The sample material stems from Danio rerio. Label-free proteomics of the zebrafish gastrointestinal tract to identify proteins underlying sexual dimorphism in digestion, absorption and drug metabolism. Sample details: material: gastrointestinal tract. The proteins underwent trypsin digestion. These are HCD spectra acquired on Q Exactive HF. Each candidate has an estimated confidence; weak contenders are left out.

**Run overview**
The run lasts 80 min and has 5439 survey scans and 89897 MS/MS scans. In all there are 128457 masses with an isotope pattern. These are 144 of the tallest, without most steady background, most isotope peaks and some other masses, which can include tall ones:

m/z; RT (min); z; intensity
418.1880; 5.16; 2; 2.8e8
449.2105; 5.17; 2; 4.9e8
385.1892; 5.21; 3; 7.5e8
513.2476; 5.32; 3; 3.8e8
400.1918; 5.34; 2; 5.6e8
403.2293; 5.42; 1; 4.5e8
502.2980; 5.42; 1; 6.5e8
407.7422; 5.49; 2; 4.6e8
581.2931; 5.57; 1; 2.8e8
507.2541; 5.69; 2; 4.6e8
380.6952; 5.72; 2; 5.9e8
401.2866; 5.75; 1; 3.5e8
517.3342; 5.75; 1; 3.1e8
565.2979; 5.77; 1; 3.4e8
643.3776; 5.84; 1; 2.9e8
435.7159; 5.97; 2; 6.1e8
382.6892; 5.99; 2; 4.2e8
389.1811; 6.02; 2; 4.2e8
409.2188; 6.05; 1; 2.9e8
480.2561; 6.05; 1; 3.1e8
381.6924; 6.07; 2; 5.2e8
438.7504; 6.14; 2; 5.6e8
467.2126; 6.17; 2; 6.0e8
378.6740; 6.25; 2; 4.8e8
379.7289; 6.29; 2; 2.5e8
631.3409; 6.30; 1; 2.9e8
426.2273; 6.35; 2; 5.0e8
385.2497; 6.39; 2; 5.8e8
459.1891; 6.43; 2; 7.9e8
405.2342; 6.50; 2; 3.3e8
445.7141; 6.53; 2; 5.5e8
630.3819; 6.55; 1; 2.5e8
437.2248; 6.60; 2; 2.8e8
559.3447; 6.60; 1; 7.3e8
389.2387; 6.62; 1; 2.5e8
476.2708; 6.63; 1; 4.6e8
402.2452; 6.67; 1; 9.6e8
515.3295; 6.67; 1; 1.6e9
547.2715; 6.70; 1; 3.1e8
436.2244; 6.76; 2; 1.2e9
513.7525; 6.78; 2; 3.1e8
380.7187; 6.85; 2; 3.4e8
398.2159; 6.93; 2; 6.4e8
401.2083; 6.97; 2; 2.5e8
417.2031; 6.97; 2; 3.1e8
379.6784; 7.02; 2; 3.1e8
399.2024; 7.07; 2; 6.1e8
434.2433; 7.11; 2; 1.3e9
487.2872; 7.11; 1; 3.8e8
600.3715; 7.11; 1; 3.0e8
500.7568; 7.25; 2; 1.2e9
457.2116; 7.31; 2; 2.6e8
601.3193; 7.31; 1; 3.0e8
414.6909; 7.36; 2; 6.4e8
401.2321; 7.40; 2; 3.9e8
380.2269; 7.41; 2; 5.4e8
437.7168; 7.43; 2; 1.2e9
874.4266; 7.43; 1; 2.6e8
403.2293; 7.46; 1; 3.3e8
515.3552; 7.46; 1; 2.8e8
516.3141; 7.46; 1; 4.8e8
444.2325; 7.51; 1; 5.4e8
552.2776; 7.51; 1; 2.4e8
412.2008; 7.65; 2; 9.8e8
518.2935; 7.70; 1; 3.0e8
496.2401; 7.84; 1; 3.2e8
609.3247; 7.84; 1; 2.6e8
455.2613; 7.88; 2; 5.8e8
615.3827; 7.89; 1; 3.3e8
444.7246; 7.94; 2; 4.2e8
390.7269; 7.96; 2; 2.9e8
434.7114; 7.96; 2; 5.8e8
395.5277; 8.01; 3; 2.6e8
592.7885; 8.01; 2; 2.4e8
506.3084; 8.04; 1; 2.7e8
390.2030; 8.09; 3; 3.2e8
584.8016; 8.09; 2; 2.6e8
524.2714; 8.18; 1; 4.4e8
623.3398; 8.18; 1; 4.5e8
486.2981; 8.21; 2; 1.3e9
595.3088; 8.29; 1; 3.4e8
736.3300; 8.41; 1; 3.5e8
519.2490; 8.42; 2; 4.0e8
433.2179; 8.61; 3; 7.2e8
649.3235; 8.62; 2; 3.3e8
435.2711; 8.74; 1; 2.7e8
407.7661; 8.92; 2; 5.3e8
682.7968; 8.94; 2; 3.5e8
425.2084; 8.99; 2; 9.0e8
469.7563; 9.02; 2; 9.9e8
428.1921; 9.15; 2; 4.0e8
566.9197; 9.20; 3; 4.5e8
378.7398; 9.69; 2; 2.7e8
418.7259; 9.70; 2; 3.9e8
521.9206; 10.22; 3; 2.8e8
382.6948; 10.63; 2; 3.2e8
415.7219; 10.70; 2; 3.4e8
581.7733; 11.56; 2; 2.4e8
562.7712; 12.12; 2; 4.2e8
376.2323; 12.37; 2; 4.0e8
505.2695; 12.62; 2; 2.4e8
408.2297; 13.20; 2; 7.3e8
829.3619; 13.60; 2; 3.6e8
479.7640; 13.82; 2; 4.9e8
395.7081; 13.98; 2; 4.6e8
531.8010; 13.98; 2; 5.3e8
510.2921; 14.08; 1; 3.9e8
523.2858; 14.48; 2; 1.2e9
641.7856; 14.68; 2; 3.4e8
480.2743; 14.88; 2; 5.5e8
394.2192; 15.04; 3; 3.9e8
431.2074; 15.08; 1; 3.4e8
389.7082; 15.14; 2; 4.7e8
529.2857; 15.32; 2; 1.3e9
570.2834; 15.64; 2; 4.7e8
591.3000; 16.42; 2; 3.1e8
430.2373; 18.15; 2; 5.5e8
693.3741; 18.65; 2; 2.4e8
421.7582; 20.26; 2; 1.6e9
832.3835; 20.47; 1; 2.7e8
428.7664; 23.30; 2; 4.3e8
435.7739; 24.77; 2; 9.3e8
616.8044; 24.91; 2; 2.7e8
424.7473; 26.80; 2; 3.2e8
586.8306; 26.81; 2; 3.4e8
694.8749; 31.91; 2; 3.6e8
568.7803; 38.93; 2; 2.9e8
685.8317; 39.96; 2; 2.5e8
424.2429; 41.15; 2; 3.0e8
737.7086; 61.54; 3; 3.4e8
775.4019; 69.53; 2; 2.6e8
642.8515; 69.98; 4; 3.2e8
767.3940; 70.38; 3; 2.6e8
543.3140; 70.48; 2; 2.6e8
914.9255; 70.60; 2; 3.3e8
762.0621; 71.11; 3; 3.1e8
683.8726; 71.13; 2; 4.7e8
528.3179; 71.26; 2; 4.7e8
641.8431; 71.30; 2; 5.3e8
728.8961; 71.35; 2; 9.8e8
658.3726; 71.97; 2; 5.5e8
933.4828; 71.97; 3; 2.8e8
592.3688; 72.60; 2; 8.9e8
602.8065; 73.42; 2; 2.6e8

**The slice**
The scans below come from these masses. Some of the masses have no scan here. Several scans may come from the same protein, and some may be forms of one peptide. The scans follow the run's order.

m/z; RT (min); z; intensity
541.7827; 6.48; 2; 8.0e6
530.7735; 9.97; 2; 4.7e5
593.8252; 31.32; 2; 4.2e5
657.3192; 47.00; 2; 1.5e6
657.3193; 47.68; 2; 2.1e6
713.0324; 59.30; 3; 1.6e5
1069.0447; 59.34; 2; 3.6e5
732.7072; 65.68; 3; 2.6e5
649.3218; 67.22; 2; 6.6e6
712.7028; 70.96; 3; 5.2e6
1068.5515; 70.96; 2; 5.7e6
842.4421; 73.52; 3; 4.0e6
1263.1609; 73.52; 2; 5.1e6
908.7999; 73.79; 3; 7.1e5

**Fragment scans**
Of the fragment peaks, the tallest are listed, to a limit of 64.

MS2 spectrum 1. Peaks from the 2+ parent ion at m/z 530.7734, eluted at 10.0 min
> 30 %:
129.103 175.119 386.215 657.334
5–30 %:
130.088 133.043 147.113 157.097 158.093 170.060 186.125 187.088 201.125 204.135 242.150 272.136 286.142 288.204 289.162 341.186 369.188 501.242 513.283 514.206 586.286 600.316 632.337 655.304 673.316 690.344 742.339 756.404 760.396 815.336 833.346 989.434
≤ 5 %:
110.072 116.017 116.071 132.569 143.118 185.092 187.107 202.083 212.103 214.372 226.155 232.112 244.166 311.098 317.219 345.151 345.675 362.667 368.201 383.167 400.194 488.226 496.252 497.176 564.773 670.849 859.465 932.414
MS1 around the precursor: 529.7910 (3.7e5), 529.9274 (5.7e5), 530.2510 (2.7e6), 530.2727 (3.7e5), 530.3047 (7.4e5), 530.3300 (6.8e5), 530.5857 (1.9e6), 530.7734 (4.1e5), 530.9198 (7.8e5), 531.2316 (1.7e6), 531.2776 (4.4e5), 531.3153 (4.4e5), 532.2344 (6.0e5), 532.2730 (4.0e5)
Peptide call: NSVQEVTQR [65%]
Peak labels:
| m/z | ion |
|---|---|
| 175.119 | y1 |
| 632.337 | y5 |
| 760.396 | y6 |
| 859.465 | y7 |
| 202.083 | b2 |
| 158.093 | y1-NH3 |
| 386.215 | y3-H2O |

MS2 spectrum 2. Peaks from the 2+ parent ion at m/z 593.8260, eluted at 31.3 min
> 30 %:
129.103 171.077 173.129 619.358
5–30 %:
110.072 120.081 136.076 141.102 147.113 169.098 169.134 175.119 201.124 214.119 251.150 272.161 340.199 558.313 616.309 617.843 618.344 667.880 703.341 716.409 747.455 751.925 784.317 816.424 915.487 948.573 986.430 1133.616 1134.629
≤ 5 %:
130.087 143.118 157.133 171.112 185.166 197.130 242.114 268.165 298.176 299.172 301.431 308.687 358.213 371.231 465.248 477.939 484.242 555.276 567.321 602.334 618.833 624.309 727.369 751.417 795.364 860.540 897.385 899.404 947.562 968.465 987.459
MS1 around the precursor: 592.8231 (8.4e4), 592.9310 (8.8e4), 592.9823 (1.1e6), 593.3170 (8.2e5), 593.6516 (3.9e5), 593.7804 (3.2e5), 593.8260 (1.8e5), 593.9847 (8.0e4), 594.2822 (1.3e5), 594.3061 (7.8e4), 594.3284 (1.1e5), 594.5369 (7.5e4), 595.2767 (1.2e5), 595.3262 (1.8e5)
Peptide call: SLAVLSGSEAPR [99%]
Peak labels:
| m/z | ion |
|---|---|
| 175.119 | y1 |
| 616.309 | y6 |
| 703.341 | y7 |
| 816.424 | y8 |
| 201.124 | b2 |
| 272.161 | b3 |
| 371.231 | b4 |
| 915.487 | b10 |
| 173.129 | a2 |

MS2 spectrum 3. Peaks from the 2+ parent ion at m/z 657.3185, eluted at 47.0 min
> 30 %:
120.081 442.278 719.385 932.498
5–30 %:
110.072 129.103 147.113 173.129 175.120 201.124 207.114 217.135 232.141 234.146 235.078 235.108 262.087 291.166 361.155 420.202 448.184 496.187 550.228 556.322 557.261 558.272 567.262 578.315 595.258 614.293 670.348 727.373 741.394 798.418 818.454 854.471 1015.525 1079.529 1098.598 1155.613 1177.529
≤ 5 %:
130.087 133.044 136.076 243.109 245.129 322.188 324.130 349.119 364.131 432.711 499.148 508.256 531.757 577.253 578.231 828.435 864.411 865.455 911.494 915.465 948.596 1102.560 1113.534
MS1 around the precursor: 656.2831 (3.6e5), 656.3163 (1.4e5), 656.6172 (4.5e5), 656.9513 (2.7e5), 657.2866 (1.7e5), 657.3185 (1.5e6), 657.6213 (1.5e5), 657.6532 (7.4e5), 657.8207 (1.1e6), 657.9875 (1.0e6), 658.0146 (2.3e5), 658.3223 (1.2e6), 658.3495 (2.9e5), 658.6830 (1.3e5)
Peptide call: FSM(ox)NVYNPLGR [99%]
Peak labels:
| m/z | ion |
|---|---|
| 175.120 | y1 |
| 232.141 | y2 |
| 442.278 | y4 |
| 556.322 | y5 |
| 719.385 | y6 |
| 818.454 | y7 |
| 932.498 | y8 |
| 1079.529 | y9 |
| 235.108 | b2 |
| 496.187 | b4 |
| 595.258 | b5 |
| 915.465 | y8-NH3 |
| 531.757 | y9-NH3++ |
| 1102.560 | y10-CH4SO |
| 364.131 | b3-H2O |
| 578.231 | b5-NH3 |
| 207.114 | a2 |
| 567.262 | a5 |
| 235.078 | SM(ox) internal |
| 262.087 | M(ox)N internal |
| 349.119 | SM(ox)N internal |
| 361.155 | M(ox)NV internal |
| 448.184 | SM(ox)NV internal |
| 120.081 | imm. F |
| 136.076 | imm. Y |

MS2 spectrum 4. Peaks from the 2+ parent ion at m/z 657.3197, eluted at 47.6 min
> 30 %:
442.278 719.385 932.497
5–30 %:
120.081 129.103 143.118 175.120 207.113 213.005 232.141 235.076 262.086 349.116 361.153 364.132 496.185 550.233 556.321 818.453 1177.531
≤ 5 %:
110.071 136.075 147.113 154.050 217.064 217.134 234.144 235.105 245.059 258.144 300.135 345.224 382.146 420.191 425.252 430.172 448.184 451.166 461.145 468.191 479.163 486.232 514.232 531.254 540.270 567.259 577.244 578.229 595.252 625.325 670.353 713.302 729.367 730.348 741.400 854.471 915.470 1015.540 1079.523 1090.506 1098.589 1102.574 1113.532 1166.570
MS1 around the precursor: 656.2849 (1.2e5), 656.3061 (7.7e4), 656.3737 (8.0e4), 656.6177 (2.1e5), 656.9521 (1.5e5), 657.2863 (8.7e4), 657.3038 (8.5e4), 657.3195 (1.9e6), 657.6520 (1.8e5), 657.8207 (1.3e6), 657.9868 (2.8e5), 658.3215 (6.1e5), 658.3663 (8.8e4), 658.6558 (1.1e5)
The same precursor as scan 3. Recurring here: scan 3's y1, y2, y4, y5, y6, y7, y8 and y9.
Peptide call: FSM(ox)NVYNPLGR [99%]
Peak labels:
| m/z | ion |
|---|---|
| 175.120 | y1 |
| 232.141 | y2 |
| 345.224 | y3 |
| 442.278 | y4 |
| 556.321 | y5 |
| 719.385 | y6 |
| 818.453 | y7 |
| 932.497 | y8 |
| 1079.523 | y9 |
| 540.270 | y9++ |
| 1166.570 | y10 |
| 235.105 | b2 |
| 382.146 | b3 |
| 496.185 | b4 |
| 595.252 | b5 |
| 425.252 | y4-NH3 |
| 915.470 | y8-NH3 |
| 1015.540 | y9-CH4SO |
| 364.132 | b3-H2O |
| 479.163 | b4-NH3 |
| 531.254 | b5-CH4SO |
| 577.244 | b5-H2O |
| 578.229 | b5-NH3 |
| 207.113 | a2 |
| 468.191 | a4 |
| 567.259 | a5 |
| 625.325 | parent-CH4SO++ |
| 217.064 | SM(ox)-H2O internal |
| 235.076 | SM(ox) internal |
| 262.086 | M(ox)N internal |
| 349.116 | SM(ox)N internal |
| 361.153 | M(ox)NV internal |
| 448.184 | SM(ox)NV internal |
| 120.081 | imm. F |
| 136.075 | imm. Y |

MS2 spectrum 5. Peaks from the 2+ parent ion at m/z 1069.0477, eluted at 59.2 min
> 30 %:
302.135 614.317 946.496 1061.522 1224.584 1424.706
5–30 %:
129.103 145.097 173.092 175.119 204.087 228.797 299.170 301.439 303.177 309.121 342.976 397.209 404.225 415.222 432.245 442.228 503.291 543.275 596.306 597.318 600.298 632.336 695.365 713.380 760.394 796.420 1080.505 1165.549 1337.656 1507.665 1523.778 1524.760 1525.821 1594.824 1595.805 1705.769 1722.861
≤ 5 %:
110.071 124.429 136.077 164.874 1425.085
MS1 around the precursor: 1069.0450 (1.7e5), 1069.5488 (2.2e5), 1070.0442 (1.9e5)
Peptide call: TAEIQAVSLYN(deam)SVQEVTQR [98%]
Peak labels:
| m/z | ion |
|---|---|
| 175.119 | y1 |
| 303.177 | y2 |
| 404.225 | y3 |
| 503.291 | y4 |
| 632.336 | y5 |
| 760.394 | y6 |
| 946.496 | y8 |
| 1061.522 | y9 |
| 1224.584 | y10 |
| 1337.656 | y11 |
| 1424.706 | y12 |
| 1523.778 | y13 |
| 1594.824 | y14 |
| 1722.861 | y15 |
| 173.092 | b2 |
| 302.135 | b3 |
| 415.222 | b4 |
| 543.275 | b5 |
| 614.317 | b6 |
| 713.380 | b7 |
| 397.209 | b4-H2O |
| 596.306 | b6-H2O |
| 695.365 | b7-H2O |
| 145.097 | a2 |
| 299.170 | QAV internal |
| 442.228 | AEIQ internal |
| 136.077 | imm. Y |

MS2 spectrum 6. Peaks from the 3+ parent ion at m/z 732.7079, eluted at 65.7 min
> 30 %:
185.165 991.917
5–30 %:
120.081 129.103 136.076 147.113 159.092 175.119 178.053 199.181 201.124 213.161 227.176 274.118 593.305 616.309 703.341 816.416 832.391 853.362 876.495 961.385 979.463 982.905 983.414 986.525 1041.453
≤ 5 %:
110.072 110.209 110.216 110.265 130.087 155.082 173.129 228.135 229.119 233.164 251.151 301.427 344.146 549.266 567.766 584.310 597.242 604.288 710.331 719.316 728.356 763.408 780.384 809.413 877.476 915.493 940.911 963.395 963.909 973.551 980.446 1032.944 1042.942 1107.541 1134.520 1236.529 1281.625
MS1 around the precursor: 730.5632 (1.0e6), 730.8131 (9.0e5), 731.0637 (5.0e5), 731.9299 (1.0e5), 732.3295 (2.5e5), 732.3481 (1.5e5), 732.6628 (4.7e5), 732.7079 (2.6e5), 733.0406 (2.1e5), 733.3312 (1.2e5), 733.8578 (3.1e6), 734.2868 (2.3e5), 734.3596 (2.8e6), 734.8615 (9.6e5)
Against scan 2, this peptide measures about 1009.46 Da heavier. The peaks in common include scan 2's y1, y6, y7 and y8. Moved by the same mass: scan 2's b3 to 1281.625 (b12 here).
Peptide call: AHC(cam)EVLVSNSLAVLSGSEAPR [90%]
Peak labels:
| m/z | ion |
|---|---|
| 175.119 | y1 |
| 616.309 | y6 |
| 703.341 | y7 |
| 816.416 | y8 |
| 915.493 | y9 |
| 986.525 | y10 |
| 597.242 | b5 |
| 710.331 | b6 |
| 809.413 | b7 |
| 549.266 | b10++ |
| 1281.625 | b12 |
| 110.072 | imm. H |

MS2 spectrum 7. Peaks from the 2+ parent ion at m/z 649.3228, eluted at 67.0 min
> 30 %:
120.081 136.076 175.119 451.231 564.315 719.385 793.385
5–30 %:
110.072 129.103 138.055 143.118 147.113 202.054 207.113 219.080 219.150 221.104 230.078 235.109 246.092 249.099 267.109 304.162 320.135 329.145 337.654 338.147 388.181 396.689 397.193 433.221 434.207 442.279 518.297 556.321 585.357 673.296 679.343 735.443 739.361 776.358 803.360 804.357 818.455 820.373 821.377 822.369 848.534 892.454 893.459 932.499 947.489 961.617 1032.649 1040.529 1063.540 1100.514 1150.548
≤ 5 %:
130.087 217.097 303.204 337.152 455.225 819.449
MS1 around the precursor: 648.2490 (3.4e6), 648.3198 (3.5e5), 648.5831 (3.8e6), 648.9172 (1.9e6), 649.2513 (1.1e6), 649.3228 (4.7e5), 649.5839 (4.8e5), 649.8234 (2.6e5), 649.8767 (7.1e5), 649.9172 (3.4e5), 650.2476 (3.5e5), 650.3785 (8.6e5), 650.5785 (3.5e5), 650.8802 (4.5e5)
Compared with scan 3, this peptide measures about 15.99 Da lighter. The peaks in common include scan 3's b2, y1, y4, y5, y6, y7 and y8. Moved by the same mass: that scan's y9 to 1063.540.
Peptide call: FSMNVYNPLGR [99%]
Peak labels:
| m/z | ion |
|---|---|
| 175.119 | y1 |
| 442.279 | y4 |
| 556.321 | y5 |
| 719.385 | y6 |
| 818.455 | y7 |
| 932.499 | y8 |
| 1063.540 | y9 |
| 235.109 | b2 |
| 217.097 | b2-H2O |
| 207.113 | a2 |
| 120.081 | imm. F |
| 136.076 | imm. Y |
Apparently also in the isolation window: EHALLAFTLGVK (2+), giving y1 147.113, b2 267.109, y3 303.204, b3 338.147, b4 451.231, b5 564.315, y7 735.443, y9 961.617, y10 1032.649

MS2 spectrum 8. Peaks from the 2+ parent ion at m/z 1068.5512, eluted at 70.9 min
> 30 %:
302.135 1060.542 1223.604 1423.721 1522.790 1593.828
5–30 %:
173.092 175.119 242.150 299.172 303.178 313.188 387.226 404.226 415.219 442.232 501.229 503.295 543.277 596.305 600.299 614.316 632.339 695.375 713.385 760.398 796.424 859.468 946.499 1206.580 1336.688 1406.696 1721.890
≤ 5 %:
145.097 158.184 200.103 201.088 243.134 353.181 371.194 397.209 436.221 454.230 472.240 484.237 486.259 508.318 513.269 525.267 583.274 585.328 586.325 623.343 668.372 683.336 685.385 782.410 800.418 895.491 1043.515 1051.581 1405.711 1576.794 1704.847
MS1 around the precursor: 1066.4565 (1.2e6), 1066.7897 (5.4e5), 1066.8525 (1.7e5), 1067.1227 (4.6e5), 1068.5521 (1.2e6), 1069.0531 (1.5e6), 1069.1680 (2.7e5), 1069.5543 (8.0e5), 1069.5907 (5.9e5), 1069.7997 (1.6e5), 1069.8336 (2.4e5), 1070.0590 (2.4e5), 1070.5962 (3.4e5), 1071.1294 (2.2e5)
Relative to scan 5, the neutral mass is about 0.99 Da lighter. The peaks in common include that scan's b7, y1, y2, y3, y4, y5, y6 and y8. Moved by the same mass: scan 5's y9 to 1060.542, y10 to 1223.604, y11 to 1336.688, y12 to 1423.721, y13 to 1522.790.
Peptide call: TAEIQAVSLYNSVQEVTQR [99%]
Peak labels:
| m/z | ion |
|---|---|
| 175.119 | y1 |
| 303.178 | y2 |
| 404.226 | y3 |
| 503.295 | y4 |
| 632.339 | y5 |
| 760.398 | y6 |
| 859.468 | y7 |
| 946.499 | y8 |
| 1060.542 | y9 |
| 1223.604 | y10 |
| 1336.688 | y11 |
| 1423.721 | y12 |
| 1522.790 | y13 |
| 1593.828 | y14 |
| 1721.890 | y15 |
| 173.092 | b2 |
| 302.135 | b3 |
| 415.219 | b4 |
| 543.277 | b5 |
| 614.316 | b6 |
| 713.385 | b7 |
| 800.418 | b8 |
| 1043.515 | y9-NH3 |
| 1206.580 | y10-NH3 |
| 1405.711 | y12-H2O |
| 1406.696 | y12-NH3 |
| 1576.794 | y14-NH3 |
| 1704.847 | y15-NH3 |
| 397.209 | b4-H2O |
| 525.267 | b5-H2O |
| 596.305 | b6-H2O |
| 695.375 | b7-H2O |
| 782.410 | b8-H2O |
| 895.491 | b9-H2O |
| 145.097 | a2 |
| 387.226 | a4 |
| 586.325 | a6 |
| 685.385 | a7 |
| 200.103 | QA internal |
| 201.088 | AE internal |
| 242.150 | IQ internal |
| 243.134 | EI internal |
| 299.172 | QAV internal |
| 313.188 | IQA internal |
| 353.181 | EIQ-H2O internal |
| 371.194 | EIQ internal |
| 442.232 | AEIQ internal |

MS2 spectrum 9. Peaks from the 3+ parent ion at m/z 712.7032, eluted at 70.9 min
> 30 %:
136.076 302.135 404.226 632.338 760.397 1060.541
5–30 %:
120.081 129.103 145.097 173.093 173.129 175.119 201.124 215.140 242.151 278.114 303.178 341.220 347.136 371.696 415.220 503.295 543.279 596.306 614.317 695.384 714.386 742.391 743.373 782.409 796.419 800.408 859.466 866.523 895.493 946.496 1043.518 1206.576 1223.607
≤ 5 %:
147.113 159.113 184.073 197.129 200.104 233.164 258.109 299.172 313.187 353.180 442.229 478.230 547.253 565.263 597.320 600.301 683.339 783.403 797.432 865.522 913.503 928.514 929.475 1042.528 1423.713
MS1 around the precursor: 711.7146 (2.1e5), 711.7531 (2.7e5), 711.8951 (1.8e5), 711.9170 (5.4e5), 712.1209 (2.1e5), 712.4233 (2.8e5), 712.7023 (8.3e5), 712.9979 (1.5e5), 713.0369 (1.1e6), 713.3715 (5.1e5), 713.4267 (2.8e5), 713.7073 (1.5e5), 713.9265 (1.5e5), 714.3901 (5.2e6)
Same neutral mass as scan 8, in a different charge state and at about the same time. Recurring here: scan 8's y4, y5, y6, y7, y8, y9, y10 and y12.
Peptide call: TAEIQAVSLYNSVQEVTQR [99%]
Peak labels:
| m/z | ion |
|---|---|
| 175.119 | y1 |
| 303.178 | y2 |
| 404.226 | y3 |
| 503.295 | y4 |
| 632.338 | y5 |
| 760.397 | y6 |
| 859.466 | y7 |
| 946.496 | y8 |
| 1060.541 | y9 |
| 1223.607 | y10 |
| 1423.713 | y12 |
| 173.093 | b2 |
| 302.135 | b3 |
| 415.220 | b4 |
| 543.279 | b5 |
| 614.317 | b6 |
| 913.503 | b9 |
| 742.391 | y6-H2O |
| 743.373 | y6-NH3 |
| 371.696 | y6-H2O++ |
| 929.475 | y8-NH3 |
| 1042.528 | y9-H2O |
| 1043.518 | y9-NH3 |
| 1206.576 | y10-NH3 |
| 596.306 | b6-H2O |
| 782.409 | b8-H2O |
| 895.493 | b9-H2O |
| 145.097 | a2 |
| 173.129 | SL-CO internal |
| 200.104 | QA internal |
| 201.124 | SL internal |
| 242.151 | IQ internal |
| 258.109 | QE internal |
| 278.114 | YN internal |
| 299.172 | QAV internal |
| 313.187 | IQA internal |
| 442.229 | AEIQ internal |
| 478.230 | SLYN internal |
| 136.076 | imm. Y |

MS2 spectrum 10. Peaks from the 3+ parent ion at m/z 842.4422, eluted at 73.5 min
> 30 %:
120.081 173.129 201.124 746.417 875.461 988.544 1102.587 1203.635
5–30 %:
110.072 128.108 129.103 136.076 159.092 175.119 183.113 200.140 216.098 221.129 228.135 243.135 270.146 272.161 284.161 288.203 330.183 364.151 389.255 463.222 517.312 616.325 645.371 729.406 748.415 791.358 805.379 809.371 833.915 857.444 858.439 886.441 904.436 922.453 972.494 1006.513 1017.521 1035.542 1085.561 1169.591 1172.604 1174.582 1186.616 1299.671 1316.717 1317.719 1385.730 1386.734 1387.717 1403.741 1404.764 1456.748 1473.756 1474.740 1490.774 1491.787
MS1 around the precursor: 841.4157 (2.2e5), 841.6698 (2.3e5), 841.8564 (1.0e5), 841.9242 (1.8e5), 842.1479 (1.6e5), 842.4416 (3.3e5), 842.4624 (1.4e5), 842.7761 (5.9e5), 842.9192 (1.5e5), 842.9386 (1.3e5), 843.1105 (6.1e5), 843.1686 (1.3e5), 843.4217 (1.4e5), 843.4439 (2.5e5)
Peptide call: VTFDSTTGLLSSLTNLETQQTIR [99%]
Peak labels:
| m/z | ion |
|---|---|
| 175.119 | y1 |
| 288.203 | y2 |
| 389.255 | y3 |
| 517.312 | y4 |
| 645.371 | y5 |
| 746.417 | y6 |
| 875.461 | y7 |
| 988.544 | y8 |
| 1102.587 | y9 |
| 1203.635 | y10 |
| 1316.717 | y11 |
| 1403.741 | y12 |
| 1490.774 | y13 |
| 201.124 | b2 |
| 463.222 | b4 |
| 809.371 | b8 |
| 922.453 | b9 |
| 1035.542 | b10 |
| 857.444 | y7-H2O |
| 858.439 | y7-NH3 |
| 1085.561 | y9-NH3 |
| 1186.616 | y10-NH3 |
| 1385.730 | y12-H2O |
| 1386.734 | y12-NH3 |
| 1473.756 | y13-NH3 |
| 183.113 | b2-H2O |
| 330.183 | b3-H2O |
| 791.358 | b8-H2O |
| 904.436 | b9-H2O |
| 1017.521 | b10-H2O |
| 173.129 | a2 |
| 200.140 | NL-CO internal |
| 216.098 | TN internal |
| 228.135 | NL internal |
| 243.135 | LE internal |
| 272.161 | TGL internal |
| 364.151 | TFD internal |
| 120.081 | imm. F |
| 1317.719 | y11 iso1 |
| 1491.787 | y13 iso1 |

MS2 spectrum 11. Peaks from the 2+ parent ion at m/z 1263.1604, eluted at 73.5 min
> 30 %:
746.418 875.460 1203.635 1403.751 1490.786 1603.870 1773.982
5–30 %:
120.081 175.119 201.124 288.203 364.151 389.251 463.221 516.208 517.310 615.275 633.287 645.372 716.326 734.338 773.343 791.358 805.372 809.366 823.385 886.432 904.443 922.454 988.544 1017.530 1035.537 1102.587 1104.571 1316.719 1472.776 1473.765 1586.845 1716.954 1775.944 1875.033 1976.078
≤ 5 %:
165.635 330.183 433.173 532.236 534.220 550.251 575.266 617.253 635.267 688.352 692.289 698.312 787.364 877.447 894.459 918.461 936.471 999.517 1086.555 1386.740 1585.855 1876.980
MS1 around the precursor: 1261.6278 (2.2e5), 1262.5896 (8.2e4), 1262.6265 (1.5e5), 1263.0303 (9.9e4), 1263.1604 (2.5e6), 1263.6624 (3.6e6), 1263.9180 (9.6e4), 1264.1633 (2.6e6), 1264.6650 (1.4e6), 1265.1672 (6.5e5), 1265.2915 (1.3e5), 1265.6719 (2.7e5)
The same neutral mass as scan 10, in a different charge state and at about the same time. The peaks in common include that scan's y6, y7, y8, y9, y10, y11, y12 and y13.
Peptide call: VTFDSTTGLLSSLTNLETQQTIR [99%]
Peak labels:
| m/z | ion |
|---|---|
| 175.119 | y1 |
| 288.203 | y2 |
| 389.251 | y3 |
| 517.310 | y4 |
| 645.372 | y5 |
| 746.418 | y6 |
| 875.460 | y7 |
| 988.544 | y8 |
| 1102.587 | y9 |
| 1203.635 | y10 |
| 1316.719 | y11 |
| 1403.751 | y12 |
| 1490.786 | y13 |
| 1603.870 | y14 |
| 1716.954 | y15 |
| 1773.982 | y16 |
| 1875.033 | y17 |
| 1976.078 | y18 |
| 201.124 | b2 |
| 463.221 | b4 |
| 550.251 | b5 |
| 809.366 | b8 |
| 922.454 | b9 |
| 1035.537 | b10 |
| 1472.776 | y13-H2O |
| 1473.765 | y13-NH3 |
| 1585.855 | y14-H2O |
| 1586.845 | y14-NH3 |
| 330.183 | b3-H2O |
| 532.236 | b5-H2O |
| 633.287 | b6-H2O |
| 734.338 | b7-H2O |
| 791.358 | b8-H2O |
| 904.443 | b9-H2O |
| 1017.530 | b10-H2O |
| 894.459 | a9 |
| 364.151 | TFD internal |
| 120.081 | imm. F |

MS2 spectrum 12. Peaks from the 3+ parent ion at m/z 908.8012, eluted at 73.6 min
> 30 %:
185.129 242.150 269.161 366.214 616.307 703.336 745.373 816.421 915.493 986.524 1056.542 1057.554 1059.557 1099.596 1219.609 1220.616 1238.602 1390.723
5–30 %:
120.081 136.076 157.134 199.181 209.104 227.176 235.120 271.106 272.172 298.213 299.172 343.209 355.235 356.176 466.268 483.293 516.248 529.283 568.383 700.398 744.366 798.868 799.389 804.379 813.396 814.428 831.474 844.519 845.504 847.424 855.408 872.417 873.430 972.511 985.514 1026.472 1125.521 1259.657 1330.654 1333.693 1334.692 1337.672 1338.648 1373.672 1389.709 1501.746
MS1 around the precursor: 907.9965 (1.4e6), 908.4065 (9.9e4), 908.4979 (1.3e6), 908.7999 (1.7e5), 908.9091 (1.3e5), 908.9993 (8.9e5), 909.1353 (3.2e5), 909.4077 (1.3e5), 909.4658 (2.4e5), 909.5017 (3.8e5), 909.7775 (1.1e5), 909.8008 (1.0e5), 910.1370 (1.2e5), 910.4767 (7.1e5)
Relative to scan 6, this peptide measures about 528.28 Da heavier. Recurring here: that scan's y6, y7, y8, y9 and y10. Shifted by that mass, divided by the ion's charge: that scan's b5 to 1125.521 (b10 here), b6 to 1238.602 (b11 here), b7 to 1337.672 (b12 here), b10++ to 813.396 (b15++ here).
Peptide call: LATGWAHC(cam)EVLVSNSLAVLSGSEAPR [99%]
Peak labels:
| m/z | ion |
|---|---|
| 272.172 | y2 |
| 343.209 | y3 |
| 616.307 | y6 |
| 703.336 | y7 |
| 816.421 | y8 |
| 915.493 | y9 |
| 986.524 | y10 |
| 847.424 | y24+++ |
| 185.129 | b2 |
| 529.283 | b5 |
| 1125.521 | b10 |
| 1238.602 | b11 |
| 1337.672 | b12 |
| 813.396 | b15++ |
| 799.389 | y8-NH3 |
| 985.514 | y19-H2O++ |
| 804.379 | b15-H2O++ |
| 157.134 | a2 |

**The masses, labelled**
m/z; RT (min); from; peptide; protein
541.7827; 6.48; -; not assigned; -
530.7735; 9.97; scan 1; NSVQEVTQR (uncertain); man2b1, if the peptide is right
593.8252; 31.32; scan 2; SLAVLSGSEAPR; man2b1
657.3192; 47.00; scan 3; FSM(ox)NVYNPLGR; man2b1
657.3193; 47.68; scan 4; FSM(ox)NVYNPLGR; man2b1
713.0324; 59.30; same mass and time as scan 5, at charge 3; TAEIQAVSLYN(deam)SVQEVTQR; man2b1
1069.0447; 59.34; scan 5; TAEIQAVSLYN(deam)SVQEVTQR; man2b1
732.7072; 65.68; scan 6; AHC(cam)EVLVSNSLAVLSGSEAPR; man2b1
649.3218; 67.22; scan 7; FSMNVYNPLGR; man2b1
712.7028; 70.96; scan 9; TAEIQAVSLYNSVQEVTQR; man2b1
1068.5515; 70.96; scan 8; TAEIQAVSLYNSVQEVTQR; man2b1
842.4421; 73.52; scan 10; VTFDSTTGLLSSLTNLETQQTIR; man2b1
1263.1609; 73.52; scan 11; VTFDSTTGLLSSLTNLETQQTIR; man2b1
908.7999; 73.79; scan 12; LATGWAHC(cam)EVLVSNSLAVLSGSEAPR; man2b1

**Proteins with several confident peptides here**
- Scans 2, 3, 4, 5, 6, 7, 8, 9, 10, 11 and 12: 6 peptides of Alpha-mannosidase (man2b1, A0A8M2BH83). These scans cover residues 446-471, 491-501, 594-616 and 656-674 of its 984 residues. Scan 1 may belong here too.